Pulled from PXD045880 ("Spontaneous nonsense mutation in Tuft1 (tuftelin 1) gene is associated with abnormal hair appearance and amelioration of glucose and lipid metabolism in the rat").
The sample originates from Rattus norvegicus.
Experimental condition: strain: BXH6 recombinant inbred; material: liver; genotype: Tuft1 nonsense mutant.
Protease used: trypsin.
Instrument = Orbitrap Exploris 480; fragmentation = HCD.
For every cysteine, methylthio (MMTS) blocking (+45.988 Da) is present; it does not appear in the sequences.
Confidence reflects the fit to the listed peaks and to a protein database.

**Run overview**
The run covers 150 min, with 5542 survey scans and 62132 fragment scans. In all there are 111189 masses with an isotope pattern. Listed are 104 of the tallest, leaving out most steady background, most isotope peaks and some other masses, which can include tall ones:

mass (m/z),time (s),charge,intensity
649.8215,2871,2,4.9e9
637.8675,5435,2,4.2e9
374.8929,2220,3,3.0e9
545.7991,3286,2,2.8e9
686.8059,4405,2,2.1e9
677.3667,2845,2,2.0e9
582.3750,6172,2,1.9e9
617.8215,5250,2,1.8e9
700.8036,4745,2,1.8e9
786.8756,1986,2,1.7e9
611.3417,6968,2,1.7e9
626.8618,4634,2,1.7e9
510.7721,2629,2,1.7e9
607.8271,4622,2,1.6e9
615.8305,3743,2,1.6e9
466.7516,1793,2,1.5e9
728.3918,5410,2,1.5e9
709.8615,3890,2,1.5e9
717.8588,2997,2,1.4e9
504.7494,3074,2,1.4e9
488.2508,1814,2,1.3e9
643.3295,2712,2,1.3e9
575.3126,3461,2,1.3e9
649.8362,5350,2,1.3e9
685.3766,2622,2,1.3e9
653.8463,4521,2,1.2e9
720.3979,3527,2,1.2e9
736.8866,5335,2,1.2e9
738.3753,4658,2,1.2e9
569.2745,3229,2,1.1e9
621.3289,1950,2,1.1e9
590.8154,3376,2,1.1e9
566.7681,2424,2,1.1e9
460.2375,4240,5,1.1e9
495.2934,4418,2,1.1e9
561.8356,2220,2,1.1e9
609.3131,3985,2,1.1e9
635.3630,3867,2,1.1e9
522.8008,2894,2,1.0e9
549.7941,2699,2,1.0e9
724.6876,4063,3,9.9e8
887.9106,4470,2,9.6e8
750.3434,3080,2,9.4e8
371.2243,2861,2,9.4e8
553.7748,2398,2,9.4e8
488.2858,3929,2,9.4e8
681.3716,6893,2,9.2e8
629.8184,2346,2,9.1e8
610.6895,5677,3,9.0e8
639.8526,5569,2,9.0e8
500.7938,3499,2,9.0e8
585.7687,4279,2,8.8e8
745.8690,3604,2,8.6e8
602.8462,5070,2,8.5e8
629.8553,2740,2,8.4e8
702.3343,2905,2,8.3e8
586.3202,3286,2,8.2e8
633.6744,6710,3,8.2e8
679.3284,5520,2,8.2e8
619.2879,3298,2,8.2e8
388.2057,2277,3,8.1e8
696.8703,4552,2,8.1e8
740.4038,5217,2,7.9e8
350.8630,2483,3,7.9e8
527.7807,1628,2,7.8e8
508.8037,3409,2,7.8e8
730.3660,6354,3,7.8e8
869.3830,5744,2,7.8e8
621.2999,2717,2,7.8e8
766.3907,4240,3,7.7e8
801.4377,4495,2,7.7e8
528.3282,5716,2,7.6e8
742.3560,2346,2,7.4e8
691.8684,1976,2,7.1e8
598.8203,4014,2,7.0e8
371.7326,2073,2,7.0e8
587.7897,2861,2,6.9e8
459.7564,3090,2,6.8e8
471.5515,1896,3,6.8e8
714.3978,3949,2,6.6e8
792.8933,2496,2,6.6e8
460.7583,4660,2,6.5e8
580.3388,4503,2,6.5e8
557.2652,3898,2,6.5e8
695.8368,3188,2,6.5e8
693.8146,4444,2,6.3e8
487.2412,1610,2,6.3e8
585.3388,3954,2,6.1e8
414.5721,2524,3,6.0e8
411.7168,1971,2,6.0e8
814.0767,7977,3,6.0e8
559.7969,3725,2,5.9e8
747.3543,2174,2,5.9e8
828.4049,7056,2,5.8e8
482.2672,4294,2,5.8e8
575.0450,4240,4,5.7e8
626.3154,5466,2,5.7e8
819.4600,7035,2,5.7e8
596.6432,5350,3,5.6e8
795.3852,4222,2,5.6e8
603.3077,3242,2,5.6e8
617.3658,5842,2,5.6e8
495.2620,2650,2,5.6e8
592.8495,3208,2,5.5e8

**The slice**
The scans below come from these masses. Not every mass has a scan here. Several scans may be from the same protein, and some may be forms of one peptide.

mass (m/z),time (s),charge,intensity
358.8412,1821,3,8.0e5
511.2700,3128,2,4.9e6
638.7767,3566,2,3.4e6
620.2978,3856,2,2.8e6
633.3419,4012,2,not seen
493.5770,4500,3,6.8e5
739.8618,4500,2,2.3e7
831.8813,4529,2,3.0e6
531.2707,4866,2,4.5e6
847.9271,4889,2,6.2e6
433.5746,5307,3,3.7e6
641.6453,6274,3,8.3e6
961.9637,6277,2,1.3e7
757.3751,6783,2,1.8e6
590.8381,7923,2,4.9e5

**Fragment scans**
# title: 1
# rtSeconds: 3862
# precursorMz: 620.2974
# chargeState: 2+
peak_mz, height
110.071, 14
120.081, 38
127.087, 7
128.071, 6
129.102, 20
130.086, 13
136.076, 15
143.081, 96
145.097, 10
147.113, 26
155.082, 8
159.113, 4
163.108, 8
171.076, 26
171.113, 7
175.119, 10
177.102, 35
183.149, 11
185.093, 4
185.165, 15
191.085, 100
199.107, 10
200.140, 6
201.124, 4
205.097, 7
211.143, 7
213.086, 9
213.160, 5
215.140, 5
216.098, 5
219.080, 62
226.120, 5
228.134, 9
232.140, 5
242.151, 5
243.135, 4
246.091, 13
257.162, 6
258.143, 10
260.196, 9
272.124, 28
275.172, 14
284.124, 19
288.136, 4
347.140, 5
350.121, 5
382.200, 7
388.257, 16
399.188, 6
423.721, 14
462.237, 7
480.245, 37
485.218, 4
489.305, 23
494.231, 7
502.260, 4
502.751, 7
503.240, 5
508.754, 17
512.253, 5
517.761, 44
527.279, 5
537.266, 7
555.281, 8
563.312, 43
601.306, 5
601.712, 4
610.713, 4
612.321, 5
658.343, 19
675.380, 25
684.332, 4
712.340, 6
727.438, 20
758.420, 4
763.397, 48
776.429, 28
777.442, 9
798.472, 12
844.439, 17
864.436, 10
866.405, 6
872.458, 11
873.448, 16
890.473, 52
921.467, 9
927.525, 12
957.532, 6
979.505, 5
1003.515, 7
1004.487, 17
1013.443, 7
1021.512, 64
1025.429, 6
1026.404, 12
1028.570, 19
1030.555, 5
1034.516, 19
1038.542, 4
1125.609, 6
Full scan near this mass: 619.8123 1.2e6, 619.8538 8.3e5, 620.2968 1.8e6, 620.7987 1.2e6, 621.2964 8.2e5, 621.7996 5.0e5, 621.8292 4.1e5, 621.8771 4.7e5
Proposed sequence: SMMNTWTLQK
ID confidence: firm, 99%
Not ruled out: none close
From: Endoplasmic reticulum aminopeptidase 1 (Erap1, Q9JJ22)
Assigned peaks: y1 at 147.113, y2 at 275.172, y3 at 388.257, y4 at 489.305, y5 at 675.380, y6 at 776.429, y7 at 890.473, y8 at 1021.512, b2 at 219.080, b3 at 350.121, y1-H2O at 129.102, y1-NH3 at 130.086, y2-H2O at 257.162, y2-NH3 at 258.143, y6-H2O at 758.420, y7-H2O at 872.458, y7-NH3 at 873.448, y8-H2O at 1003.515, y8-NH3 at 1004.487, y8-H2O^2 at 502.260, y8-NH3^2 at 502.751, a2 at 191.085, int. MNT at 347.140

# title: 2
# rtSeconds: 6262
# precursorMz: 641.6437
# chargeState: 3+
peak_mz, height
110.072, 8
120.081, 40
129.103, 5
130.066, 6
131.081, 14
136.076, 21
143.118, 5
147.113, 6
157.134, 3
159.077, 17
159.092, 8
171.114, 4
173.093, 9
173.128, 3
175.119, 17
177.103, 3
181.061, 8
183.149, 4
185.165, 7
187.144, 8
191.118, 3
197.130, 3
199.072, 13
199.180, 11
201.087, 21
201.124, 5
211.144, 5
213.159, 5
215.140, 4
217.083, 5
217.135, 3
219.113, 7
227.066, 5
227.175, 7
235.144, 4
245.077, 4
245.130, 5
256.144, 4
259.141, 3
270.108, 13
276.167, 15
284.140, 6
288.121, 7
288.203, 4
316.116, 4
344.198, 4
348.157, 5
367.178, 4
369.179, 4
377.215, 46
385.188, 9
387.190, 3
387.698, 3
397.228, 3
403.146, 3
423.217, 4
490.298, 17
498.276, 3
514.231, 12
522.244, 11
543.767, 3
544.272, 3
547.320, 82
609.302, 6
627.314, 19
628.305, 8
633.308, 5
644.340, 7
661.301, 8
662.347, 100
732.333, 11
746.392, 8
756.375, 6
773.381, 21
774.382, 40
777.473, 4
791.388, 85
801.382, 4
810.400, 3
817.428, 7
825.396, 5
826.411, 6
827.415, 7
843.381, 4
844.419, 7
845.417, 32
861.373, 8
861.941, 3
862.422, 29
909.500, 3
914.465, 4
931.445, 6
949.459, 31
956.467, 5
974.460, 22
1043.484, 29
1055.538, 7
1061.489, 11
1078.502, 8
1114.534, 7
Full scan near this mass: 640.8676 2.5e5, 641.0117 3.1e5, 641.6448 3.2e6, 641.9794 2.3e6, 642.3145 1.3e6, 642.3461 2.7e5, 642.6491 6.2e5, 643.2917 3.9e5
Proposed sequence: LPWTEFAESAEDGLTTR
ID confidence: firm, 98%
Not ruled out: none close
From: Beta-ureidopropionase (Upb1, Q03248)
Assigned peaks: y1 at 175.119, y2 at 276.167, y3 at 377.215, y4 at 490.298, y5 at 547.320, y6 at 662.347, y7 at 791.388, y8 at 862.422, y9 at 949.459, y10 at 1078.502, b2 at 211.144, b4 at 498.276, b5 at 627.314, b6 at 774.382, b7 at 845.417, b8 at 974.460, b9 at 1061.489, y2-NH3 at 259.141, y6-H2O at 644.340, y7-H2O at 773.381, y7-H2O^2 at 387.190, y8-H2O at 844.419, y9-H2O at 931.445, b5-H2O at 609.302, b6-H2O at 756.375, b7-H2O at 827.415, b9-H2O at 1043.484, a2 at 183.149, a6 at 746.392, a7 at 817.428, int. SA-CO at 131.081, int. GL-CO at 143.118, int. SA at 159.077, int. GL at 171.114, int. AE-CO at 173.093, int. LT-CO at 187.144, int. FA-CO at 191.118, int. LT-H2O at 197.130, int. ES-H2O at 199.072, int. AE at 201.087, int. LT at 215.140, int. ES at 217.083, int. FA at 219.113, int. ED-H2O at 227.066, int. ED at 245.077, int. PW-CO at 256.144, int. AES-H2O at 270.108, int. PW at 284.140, int. AES at 288.121, int. AED at 316.116, int. EFA at 348.157, int. PWT-H2O at 367.178, int. PWT at 385.188, int. SAED at 403.146, int. PWTE at 514.231, int. PWTEF at 661.301, int. PWTEFA at 732.333, F immonium at 120.081, W immonium at 159.092

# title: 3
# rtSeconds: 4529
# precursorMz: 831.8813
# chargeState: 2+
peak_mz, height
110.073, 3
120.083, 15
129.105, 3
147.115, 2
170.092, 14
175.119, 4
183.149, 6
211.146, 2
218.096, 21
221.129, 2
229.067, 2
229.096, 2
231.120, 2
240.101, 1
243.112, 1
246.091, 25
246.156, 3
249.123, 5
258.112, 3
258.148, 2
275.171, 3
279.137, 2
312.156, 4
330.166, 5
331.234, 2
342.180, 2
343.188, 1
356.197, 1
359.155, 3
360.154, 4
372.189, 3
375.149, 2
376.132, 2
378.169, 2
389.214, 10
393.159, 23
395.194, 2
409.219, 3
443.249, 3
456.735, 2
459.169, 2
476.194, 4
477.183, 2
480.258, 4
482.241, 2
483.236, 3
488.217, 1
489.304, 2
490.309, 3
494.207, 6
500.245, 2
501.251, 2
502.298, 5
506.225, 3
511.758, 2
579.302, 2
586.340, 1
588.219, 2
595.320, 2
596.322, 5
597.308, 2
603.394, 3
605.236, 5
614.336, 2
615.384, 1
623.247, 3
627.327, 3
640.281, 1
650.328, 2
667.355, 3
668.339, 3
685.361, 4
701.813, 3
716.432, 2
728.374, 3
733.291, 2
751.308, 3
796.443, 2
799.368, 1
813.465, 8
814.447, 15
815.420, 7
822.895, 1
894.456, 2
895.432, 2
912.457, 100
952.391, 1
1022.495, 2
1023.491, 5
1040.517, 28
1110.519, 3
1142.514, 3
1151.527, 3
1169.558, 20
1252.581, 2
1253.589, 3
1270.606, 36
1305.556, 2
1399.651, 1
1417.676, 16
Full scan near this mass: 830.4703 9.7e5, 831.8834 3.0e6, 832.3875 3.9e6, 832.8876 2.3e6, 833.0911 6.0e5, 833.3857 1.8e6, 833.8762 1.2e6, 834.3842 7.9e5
Proposed sequence: NMFTEQPSTFAYAR
ID confidence: firm, 99%
Not ruled out: none close
From: Mitochondrial 2-oxodicarboxylate carrier (Slc25a21, Q99JD3)
Assigned peaks: y1 at 175.119, y2 at 246.156, y3 at 409.219, y4 at 480.258, y5 at 627.327, y6 at 728.374, y8 at 912.457, y8^2 at 456.735, y9 at 1040.517, y10 at 1169.558, y11 at 1270.606, y12 at 1417.676, b2 at 246.091, b3 at 393.159, b4 at 494.207, b5 at 623.247, b6 at 751.308, y8-NH3 at 895.432, y9-NH3 at 1023.491, y9-H2O^2 at 511.758, y11-NH3 at 1253.589, b2-NH3 at 229.067, b3-H2O at 375.149, b3-NH3 at 376.132, b4-H2O at 476.194, b4-NH3 at 477.183, b5-H2O at 605.236, b6-H2O at 733.291, a2 at 218.096, int. FT-CO at 221.129, int. FT at 249.123, int. TEQ at 359.155, int. FTE-H2O at 360.154, int. FTE at 378.169, int. FTEQ at 506.225, F immonium at 120.083

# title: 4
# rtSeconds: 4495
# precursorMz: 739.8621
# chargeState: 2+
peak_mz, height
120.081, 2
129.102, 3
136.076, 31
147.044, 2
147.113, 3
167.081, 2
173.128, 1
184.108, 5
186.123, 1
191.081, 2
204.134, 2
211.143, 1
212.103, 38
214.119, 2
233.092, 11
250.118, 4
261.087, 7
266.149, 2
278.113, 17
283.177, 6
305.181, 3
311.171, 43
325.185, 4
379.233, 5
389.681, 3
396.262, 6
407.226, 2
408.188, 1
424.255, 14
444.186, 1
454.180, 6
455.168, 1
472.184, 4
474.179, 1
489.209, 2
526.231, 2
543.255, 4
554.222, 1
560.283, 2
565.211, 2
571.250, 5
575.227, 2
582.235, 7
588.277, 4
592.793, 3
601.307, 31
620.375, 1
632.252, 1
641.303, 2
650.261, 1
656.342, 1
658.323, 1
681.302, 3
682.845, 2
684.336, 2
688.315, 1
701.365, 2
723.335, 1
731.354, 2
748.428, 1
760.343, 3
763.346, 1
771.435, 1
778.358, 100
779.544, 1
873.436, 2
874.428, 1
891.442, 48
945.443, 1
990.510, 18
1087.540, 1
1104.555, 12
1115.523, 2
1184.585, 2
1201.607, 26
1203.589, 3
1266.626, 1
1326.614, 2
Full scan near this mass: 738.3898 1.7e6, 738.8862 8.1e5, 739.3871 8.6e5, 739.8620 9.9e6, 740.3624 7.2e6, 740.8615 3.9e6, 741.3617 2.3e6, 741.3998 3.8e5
Proposed sequence: YNPNVLPVQCTGK
ID confidence: firm, 99%
Not ruled out: none close
From: Sodium/potassium-transporting ATPase subunit beta-1 (Atp1b1, P07340)
Assigned peaks: y1 at 147.113, y2 at 204.134, y3 at 305.181, y4 at 454.180, y5 at 582.235, y6 at 681.302, y7 at 778.358, y7^2 at 389.681, y8 at 891.442, y9 at 990.510, y10 at 1104.555, y11 at 1201.607, y11^2 at 601.307, y12^2 at 658.323, b2 at 278.113, b4 at 489.209, b5 at 588.277, b6 at 701.365, y1-H2O at 129.102, y2-H2O at 186.123, y5-NH3 at 565.211, y7-H2O at 760.343, y8-H2O at 873.436, y11-NH3 at 1184.585, y11-NH3^2 at 592.793, b2-NH3 at 261.087, b4-NH3 at 472.184, b5-NH3 at 571.250, b6-NH3 at 684.336, a2 at 250.118, a5 at 560.283, precursor-NH3^2 at 731.354, int. NP-CO at 184.108, int. LP at 211.143, int. NP at 212.103, int. NV at 214.119, int. PNV at 311.171, int. PVQ at 325.185, int. PNVL at 424.255, int. PVQCT at 575.227, int. PNVLPV at 620.375, int. PVQCTG at 632.252, Y immonium at 136.076

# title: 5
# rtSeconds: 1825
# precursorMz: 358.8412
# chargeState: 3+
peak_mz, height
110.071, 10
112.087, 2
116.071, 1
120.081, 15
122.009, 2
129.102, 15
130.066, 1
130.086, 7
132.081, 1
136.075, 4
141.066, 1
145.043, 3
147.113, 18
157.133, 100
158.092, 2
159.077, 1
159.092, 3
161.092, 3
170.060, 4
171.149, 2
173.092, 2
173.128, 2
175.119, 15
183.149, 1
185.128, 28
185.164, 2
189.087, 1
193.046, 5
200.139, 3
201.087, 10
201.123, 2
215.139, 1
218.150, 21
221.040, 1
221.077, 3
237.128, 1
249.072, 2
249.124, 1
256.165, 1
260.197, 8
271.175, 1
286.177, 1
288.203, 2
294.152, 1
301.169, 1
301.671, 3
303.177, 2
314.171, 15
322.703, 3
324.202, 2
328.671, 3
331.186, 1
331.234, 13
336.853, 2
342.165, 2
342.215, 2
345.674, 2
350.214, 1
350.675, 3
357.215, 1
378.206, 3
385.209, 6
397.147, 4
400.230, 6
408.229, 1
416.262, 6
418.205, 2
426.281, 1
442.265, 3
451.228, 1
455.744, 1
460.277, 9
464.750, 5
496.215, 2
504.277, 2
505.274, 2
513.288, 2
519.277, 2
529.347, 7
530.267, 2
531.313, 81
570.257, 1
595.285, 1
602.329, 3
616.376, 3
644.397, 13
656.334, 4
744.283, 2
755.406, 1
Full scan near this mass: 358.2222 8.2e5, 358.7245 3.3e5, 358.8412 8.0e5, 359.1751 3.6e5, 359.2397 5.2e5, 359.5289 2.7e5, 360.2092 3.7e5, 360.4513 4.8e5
Proposed sequence: ACVVHGSDLK
ID confidence: good, 90%
Not ruled out: none close
From: Sodium/potassium-transporting ATPase subunit alpha-1 (Atp1a1, P06685) (or a close relative)
Assigned peaks: y1 at 147.113, y2 at 260.197, y5 at 519.277, y6 at 656.334, y6^2 at 328.671, y7 at 755.406, y7^2 at 378.206, b2 at 221.040, y1-H2O at 129.102, y1-NH3 at 130.086, y3-H2O at 357.215, a2 at 193.046, H immonium at 110.071

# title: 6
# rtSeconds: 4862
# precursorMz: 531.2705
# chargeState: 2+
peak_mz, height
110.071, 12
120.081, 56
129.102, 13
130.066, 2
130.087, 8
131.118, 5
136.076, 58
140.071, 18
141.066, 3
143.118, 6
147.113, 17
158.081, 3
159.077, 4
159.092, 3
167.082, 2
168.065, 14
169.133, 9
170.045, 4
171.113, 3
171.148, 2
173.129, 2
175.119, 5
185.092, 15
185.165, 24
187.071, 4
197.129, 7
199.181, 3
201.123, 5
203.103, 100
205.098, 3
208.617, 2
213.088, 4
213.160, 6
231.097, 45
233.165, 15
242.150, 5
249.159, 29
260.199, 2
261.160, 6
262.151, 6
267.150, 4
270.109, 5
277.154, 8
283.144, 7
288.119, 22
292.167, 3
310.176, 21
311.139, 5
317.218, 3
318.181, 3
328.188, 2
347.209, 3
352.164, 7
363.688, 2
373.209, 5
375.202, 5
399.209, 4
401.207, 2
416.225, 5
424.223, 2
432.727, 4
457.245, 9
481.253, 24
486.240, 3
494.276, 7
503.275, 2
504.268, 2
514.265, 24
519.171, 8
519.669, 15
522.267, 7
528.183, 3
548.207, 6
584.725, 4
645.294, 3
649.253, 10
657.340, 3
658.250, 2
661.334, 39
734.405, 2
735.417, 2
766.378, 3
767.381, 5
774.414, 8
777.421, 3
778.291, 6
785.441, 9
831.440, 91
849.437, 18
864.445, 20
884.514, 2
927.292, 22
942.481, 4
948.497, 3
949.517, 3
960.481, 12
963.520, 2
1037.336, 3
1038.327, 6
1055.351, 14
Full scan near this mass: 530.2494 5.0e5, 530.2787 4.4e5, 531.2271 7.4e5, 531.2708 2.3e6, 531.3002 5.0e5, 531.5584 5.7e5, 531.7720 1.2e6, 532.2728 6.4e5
Proposed sequence: TEGLFGFYK
ID confidence: firm, 99%
Not ruled out: none close
From: Mitochondrial 2-oxodicarboxylate carrier (Slc25a21, Q99JD3)
Assigned peaks: y1 at 147.113, y2 at 310.176, y3 at 457.245, y4 at 514.265, y5 at 661.334, y6 at 774.414, y7 at 831.440, y7^2 at 416.225, y8 at 960.481, b2 at 231.097, b3 at 288.119, b4 at 401.207, y1-H2O at 129.102, y1-NH3 at 130.087, y2-H2O at 292.167, y8-H2O at 942.481, b2-H2O at 213.088, b3-H2O at 270.109, a2 at 203.103, a4 at 373.209, precursor-H2O^2 at 522.267, int. GL-CO at 143.118, int. EG-CO at 159.077, int. GL at 171.113, int. EG at 187.071, int. FG at 205.098, int. LF-CO at 233.165, int. LF at 261.160, int. FY-CO at 283.144, int. FY at 311.139, int. GLF at 318.181, int. FGF at 352.164, int. GLFG at 375.202, F immonium at 120.081, Y immonium at 136.076
Probable co-eluting peptide: LYFLQCETCHSR (3+, m/z 531.23): y1 at 175.119, y2 at 262.151, b2 at 277.154, y3 at 399.209, b3 at 424.223, y4 at 548.207, y5 at 649.253, y7 at 927.292, y8 at 1055.351

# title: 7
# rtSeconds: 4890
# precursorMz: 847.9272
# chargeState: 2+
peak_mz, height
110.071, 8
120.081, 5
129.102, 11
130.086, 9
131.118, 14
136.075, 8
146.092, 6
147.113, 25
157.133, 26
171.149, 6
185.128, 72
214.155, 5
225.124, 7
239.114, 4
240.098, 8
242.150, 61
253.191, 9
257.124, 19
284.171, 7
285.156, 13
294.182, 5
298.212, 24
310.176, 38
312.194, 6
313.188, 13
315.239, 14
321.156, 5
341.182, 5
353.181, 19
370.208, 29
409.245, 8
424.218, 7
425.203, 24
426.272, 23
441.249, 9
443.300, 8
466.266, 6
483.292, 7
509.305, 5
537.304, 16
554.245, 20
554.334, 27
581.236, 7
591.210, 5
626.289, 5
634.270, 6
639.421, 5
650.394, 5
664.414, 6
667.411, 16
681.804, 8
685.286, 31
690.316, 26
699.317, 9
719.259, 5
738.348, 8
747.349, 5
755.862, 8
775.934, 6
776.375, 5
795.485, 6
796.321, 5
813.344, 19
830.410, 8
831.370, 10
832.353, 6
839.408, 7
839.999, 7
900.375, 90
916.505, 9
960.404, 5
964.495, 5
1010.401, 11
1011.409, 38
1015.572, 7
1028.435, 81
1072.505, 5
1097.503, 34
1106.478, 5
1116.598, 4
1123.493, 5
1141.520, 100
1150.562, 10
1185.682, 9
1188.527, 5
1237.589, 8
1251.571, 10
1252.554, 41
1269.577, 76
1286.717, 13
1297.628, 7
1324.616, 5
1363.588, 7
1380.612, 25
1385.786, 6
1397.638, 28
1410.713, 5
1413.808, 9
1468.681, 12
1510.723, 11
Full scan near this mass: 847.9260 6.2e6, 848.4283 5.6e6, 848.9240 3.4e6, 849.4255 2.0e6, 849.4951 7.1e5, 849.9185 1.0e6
Proposed sequence: LALQQLQSQMEDYK
ID confidence: firm, 99%
Not ruled out: none close
From: Cingulin (Cgn, A0ABK0LBY8)
Assigned peaks: y1 at 147.113, y2 at 310.176, y3 at 425.203, y4 at 554.245, y5 at 685.286, y6 at 813.344, y7 at 900.375, y8 at 1028.435, y9 at 1141.520, y10 at 1269.577, y11 at 1397.638, y11^2 at 699.317, y12 at 1510.723, y12^2 at 755.862, b2 at 185.128, b3 at 298.212, b4 at 426.272, b5 at 554.334, b6 at 667.411, y1-H2O at 129.102, y1-NH3 at 130.086, y6-NH3 at 796.321, y8-NH3 at 1011.409, y10-H2O at 1251.571, y10-NH3 at 1252.554, y10-H2O^2 at 626.289, y11-NH3 at 1380.612, y11-H2O^2 at 690.316, y12-NH3^2 at 747.349, b4-NH3 at 409.245, b5-NH3 at 537.304, a2 at 157.133, a6 at 639.421, precursor-NH3^2 at 839.408, int. LQ-CO at 214.155, int. LQ at 242.150, int. QQ at 257.124, int. ALQ at 313.188, int. LQQ at 370.208, int. ALQQ at 441.249, int. LQQL at 483.292, Y immonium at 136.075

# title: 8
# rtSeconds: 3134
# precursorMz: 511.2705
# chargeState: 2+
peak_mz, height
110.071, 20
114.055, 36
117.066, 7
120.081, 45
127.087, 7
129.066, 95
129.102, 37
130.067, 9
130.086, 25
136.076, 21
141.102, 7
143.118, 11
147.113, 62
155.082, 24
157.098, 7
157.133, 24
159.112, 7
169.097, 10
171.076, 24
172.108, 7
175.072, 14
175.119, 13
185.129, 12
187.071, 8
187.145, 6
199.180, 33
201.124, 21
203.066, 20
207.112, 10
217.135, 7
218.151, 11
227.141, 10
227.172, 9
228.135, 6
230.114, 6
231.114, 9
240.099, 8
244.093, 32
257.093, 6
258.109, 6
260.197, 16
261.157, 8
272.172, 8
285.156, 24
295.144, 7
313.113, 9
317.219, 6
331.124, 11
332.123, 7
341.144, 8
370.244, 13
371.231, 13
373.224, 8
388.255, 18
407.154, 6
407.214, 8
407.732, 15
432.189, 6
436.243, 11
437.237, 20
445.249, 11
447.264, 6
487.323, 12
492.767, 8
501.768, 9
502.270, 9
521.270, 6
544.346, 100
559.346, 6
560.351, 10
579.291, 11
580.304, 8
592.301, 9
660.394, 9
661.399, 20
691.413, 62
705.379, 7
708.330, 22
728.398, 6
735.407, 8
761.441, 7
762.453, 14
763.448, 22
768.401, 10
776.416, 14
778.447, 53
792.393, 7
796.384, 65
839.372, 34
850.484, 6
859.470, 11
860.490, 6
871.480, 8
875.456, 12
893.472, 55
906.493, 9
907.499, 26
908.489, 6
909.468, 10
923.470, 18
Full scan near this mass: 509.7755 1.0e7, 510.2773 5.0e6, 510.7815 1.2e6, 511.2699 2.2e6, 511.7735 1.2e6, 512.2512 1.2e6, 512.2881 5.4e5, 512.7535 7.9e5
Proposed sequence: GADSFGVQIK
ID confidence: firm, 99%
Not ruled out: none close
From: Cingulin (Cgn, A0ABK0LBY8)
Assigned peaks: y1 at 147.113, y2 at 260.197, y3 at 388.255, y4 at 487.323, y5 at 544.346, y6 at 691.413, y7 at 778.447, y8 at 893.472, b2 at 129.066, b3 at 244.093, b4 at 331.124, y1-H2O at 129.102, y1-NH3 at 130.086, y3-H2O at 370.244, y3-NH3 at 371.231, y8-H2O at 875.456, b4-H2O at 313.113, int. GVQ at 285.156, int. DSFG at 407.154, F immonium at 120.081

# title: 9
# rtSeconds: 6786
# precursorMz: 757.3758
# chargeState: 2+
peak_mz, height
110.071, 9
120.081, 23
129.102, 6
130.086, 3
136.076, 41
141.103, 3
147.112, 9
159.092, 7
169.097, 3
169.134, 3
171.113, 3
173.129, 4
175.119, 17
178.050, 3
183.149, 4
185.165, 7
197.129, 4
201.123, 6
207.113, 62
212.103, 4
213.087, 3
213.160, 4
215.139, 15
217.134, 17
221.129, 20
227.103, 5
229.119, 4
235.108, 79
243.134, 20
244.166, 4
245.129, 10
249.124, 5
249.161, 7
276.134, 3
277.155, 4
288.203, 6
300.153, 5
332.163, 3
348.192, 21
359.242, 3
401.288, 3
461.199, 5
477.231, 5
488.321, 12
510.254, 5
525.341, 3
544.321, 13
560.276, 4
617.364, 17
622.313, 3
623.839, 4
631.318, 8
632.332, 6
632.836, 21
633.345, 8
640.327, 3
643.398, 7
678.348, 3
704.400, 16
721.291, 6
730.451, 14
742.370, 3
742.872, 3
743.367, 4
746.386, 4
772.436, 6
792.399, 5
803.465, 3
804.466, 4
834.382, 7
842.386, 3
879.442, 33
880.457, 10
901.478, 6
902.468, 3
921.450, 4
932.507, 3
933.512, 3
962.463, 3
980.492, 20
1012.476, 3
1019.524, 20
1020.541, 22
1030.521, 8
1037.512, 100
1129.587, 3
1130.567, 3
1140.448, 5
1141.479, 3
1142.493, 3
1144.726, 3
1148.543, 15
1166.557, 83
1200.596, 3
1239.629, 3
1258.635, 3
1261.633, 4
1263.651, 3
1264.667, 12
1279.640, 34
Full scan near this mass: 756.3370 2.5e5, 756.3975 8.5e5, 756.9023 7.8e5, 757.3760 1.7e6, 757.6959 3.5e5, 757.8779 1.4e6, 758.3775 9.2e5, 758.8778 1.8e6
Proposed sequence: AYLEGTCLESLLR
ID confidence: firm, 99%
Not ruled out: none close
From: MHC class Ib alpha chain (O46875)
Assigned peaks: y1 at 175.119, y2 at 288.203, y3 at 401.288, y4 at 488.321, y5 at 617.364, y6 at 730.451, y7 at 879.442, y8 at 980.492, y9 at 1037.512, y10 at 1166.557, y11 at 1279.640, y11^2 at 640.327, b2 at 235.108, b3 at 348.192, b4 at 477.231, y9-H2O^2 at 510.254, y10-H2O at 1148.543, y11-H2O at 1261.633, y11-H2O^2 at 631.318, a2 at 207.113, int. SL-CO at 173.129, int. SL at 201.123, int. LE-CO at 215.139, int. LE at 243.134, int. YL-CO at 249.161, int. YL at 277.155, int. LEG at 300.153, Y immonium at 136.076

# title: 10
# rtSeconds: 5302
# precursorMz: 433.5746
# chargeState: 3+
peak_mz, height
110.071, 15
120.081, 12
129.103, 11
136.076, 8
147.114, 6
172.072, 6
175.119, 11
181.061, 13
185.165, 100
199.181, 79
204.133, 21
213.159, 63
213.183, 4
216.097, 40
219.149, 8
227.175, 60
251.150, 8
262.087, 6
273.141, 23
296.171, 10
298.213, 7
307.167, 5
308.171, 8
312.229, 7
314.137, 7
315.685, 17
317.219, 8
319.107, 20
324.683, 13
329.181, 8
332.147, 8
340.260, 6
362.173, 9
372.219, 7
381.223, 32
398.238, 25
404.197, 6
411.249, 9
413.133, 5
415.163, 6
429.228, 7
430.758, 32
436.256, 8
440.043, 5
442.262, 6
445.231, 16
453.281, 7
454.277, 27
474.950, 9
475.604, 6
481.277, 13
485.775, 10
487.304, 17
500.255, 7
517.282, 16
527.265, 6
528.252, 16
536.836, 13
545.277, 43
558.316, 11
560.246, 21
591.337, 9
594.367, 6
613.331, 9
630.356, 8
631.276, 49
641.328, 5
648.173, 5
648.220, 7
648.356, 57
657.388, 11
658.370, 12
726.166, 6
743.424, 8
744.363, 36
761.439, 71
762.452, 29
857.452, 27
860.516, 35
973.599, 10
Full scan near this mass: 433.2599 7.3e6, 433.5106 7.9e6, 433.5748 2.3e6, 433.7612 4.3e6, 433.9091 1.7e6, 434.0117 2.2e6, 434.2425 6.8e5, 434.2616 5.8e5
Proposed sequence: SQLLLLACVHR
ID confidence: firm, 99%
Not ruled out: none close
From: Endoplasmic reticulum aminopeptidase 1 (Erap1, Q9JJ22)
Assigned peaks: y1 at 175.119, y3 at 411.249, y4 at 560.246, y5 at 631.276, y6 at 744.363, y7 at 857.452, y7^2 at 429.228, y8^2 at 485.775, b2 at 216.097, b3 at 329.181, b4 at 442.262, H immonium at 110.071

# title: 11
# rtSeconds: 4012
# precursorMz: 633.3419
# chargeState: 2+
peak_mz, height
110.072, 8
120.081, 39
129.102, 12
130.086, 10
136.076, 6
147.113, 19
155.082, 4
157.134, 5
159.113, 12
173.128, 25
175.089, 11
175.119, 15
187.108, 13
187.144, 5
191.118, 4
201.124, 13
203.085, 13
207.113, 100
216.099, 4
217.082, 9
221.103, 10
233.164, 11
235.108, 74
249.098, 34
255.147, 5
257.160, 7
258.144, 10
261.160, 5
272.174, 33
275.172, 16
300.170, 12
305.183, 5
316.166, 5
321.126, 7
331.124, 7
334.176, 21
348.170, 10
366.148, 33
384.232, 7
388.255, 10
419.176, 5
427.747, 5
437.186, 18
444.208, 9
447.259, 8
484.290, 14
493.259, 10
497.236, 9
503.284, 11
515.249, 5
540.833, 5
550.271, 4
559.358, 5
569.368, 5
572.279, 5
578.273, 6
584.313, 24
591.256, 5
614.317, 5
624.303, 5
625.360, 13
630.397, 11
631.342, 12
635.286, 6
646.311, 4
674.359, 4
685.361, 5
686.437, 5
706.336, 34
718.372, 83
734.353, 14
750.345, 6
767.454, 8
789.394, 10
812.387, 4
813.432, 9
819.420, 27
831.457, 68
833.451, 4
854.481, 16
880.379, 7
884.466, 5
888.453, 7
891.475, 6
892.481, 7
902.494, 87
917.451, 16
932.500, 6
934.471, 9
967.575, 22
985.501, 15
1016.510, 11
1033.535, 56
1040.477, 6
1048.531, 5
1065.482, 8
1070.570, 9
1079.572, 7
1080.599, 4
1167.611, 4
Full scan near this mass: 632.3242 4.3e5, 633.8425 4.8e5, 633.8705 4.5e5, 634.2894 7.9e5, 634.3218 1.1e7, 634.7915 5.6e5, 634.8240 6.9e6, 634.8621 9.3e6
Proposed sequence: SVFILGASGETGK
ID confidence: good, 90%
Not ruled out: none close
From: Protein HTATIP2 (Htatip2, B0BNF8)
Assigned peaks: y1 at 147.113, y3 at 305.183, y6 at 578.273, y8 at 706.336, y9 at 819.420, y10 at 932.500, y11 at 1079.572, b2 at 187.108, b3 at 334.176, b4 at 447.259, y1-H2O at 129.102, y1-NH3 at 130.086, b3-H2O at 316.166, a2 at 159.113, F immonium at 120.081
Probable co-eluting peptide: SFMALSQDIQK (2+, m/z 634.32): b2 at 235.108, y2 at 275.172, b3 at 366.148, y3 at 388.255, b4 at 437.186, y4 at 503.284, b5 at 550.271, y5 at 631.342, y6 at 718.372, y7 at 831.457, y8 at 902.494, y9 at 1033.535

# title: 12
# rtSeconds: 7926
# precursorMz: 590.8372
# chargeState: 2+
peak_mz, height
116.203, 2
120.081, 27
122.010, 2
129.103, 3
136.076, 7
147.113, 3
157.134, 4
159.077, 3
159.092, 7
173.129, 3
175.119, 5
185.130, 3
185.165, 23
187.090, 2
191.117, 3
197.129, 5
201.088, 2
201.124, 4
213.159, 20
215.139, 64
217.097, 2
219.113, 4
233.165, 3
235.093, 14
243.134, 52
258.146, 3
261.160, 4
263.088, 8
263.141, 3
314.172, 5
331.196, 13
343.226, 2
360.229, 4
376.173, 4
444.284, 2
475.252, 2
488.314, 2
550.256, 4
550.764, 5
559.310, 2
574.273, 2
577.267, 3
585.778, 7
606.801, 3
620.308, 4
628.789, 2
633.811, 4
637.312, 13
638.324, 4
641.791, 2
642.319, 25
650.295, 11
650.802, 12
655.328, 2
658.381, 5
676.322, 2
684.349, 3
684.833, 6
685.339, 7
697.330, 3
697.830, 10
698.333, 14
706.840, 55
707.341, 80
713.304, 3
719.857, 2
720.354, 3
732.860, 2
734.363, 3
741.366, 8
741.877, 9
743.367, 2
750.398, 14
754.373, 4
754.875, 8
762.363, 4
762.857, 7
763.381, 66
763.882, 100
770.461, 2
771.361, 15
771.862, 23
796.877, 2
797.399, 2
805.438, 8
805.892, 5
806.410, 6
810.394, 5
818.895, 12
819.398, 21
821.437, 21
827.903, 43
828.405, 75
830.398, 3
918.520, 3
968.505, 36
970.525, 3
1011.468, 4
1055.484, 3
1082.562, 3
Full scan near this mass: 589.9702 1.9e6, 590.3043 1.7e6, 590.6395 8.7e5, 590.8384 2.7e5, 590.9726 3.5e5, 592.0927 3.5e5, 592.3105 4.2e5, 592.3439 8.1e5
Proposed sequence: VLFALCSLLR
ID confidence: good, 90%
Not ruled out: none close
From: Nucleotide exchange factor SIL1 (Sil1, Q6P6S4)
Assigned peaks: y1 at 175.119, y4 at 488.314, y5 at 637.312, y6 at 750.398, y7 at 821.437, y8 at 968.505, b2 at 213.159, b3 at 360.229, b7-H2O at 762.363, a2 at 185.165, F immonium at 120.081

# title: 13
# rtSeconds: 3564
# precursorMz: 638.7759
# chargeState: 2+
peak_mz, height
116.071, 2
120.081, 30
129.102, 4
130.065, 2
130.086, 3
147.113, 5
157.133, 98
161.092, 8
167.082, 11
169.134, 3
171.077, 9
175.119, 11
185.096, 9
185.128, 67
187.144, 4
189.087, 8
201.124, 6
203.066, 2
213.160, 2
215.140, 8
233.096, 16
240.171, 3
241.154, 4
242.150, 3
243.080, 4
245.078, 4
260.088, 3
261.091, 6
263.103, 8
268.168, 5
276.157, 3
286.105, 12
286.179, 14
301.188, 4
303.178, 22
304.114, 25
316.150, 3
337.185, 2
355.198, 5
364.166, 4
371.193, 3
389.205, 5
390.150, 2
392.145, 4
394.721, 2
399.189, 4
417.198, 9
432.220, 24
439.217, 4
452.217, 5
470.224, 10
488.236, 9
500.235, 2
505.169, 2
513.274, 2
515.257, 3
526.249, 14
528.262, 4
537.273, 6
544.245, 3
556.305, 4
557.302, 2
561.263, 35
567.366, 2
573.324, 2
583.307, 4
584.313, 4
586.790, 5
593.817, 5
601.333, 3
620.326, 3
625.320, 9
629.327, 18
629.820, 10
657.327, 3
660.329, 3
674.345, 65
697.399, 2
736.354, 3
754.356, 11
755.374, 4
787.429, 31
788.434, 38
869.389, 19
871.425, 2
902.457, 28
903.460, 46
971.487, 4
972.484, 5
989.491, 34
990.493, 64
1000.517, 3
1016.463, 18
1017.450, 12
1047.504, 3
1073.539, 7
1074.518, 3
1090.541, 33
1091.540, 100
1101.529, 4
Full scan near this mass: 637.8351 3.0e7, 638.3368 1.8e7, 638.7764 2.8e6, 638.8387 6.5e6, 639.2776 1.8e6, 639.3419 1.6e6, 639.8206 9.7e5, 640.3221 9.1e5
Proposed sequence: EMFDEVSYEK
ID confidence: good, 90%
Not ruled out: none close
From: Endoplasmic reticulum aminopeptidase 1 (Erap1, Q9JJ22)
Assigned peaks: y1 at 147.113, y2 at 276.157, y3 at 439.217, y4 at 526.249, y5 at 625.320, y6 at 754.356, y7 at 869.389, y8 at 1016.463, b2 at 261.091, y1-H2O at 129.102, y1-NH3 at 130.086, y6-H2O at 736.354, b2-H2O at 243.080, b3-H2O at 390.150, b4-H2O at 505.169, a2 at 233.096, F immonium at 120.081
Probable co-eluting peptide: ALTSDILEEQR (2+, m/z 637.83): y1 at 175.119, b2 at 185.128, y2 at 303.178, y3 at 432.220, b5 at 488.236, y4 at 561.263, y5 at 674.345, y6 at 787.429, y7 at 902.457, b9 at 972.484, y8 at 989.491, y9 at 1090.541

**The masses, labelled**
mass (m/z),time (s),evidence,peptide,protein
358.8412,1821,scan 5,ACVVHGSDLK,Atp1a1 (or a close relative)
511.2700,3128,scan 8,GADSFGVQIK,Cgn
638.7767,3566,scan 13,EMFDEVSYEK,Erap1
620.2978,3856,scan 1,SMMNTWTLQK,Erap1
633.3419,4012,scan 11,SVFILGASGETGK,Htatip2
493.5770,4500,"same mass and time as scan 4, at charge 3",YNPNVLPVQCTGK,Atp1b1
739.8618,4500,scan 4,YNPNVLPVQCTGK,Atp1b1
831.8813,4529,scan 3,NMFTEQPSTFAYAR,Slc25a21
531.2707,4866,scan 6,TEGLFGFYK,Slc25a21
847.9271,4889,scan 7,LALQQLQSQMEDYK,Cgn
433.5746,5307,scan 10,SQLLLLACVHR,Erap1
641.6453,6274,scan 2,LPWTEFAESAEDGLTTR,Upb1
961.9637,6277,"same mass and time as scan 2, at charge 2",LPWTEFAESAEDGLTTR,Upb1
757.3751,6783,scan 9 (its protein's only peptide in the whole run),AYLEGTCLESLLR,MHC class Ib alpha chain (O46875) (rests on one peptide)
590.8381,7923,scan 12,VLFALCSLLR,Sil1

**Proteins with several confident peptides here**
- Scans 1, 10 and 13: 3 peptides of Endoplasmic reticulum aminopeptidase 1 (Erap1, Q9JJ22). These scans cover residues 420-429, 508-517 and 718-728 of its 930 residues.
- Scans 3 and 6: 2 peptides of Mitochondrial 2-oxodicarboxylate carrier (Slc25a21, Q99JD3). These scans cover residues 65-73 and 141-154 of its 298 residues.
- Scans 7 and 8: 2 peptides of Cingulin (Cgn, A0ABK0LBY8). These scans cover residues 69-78 and 877-890 of its 1213 residues.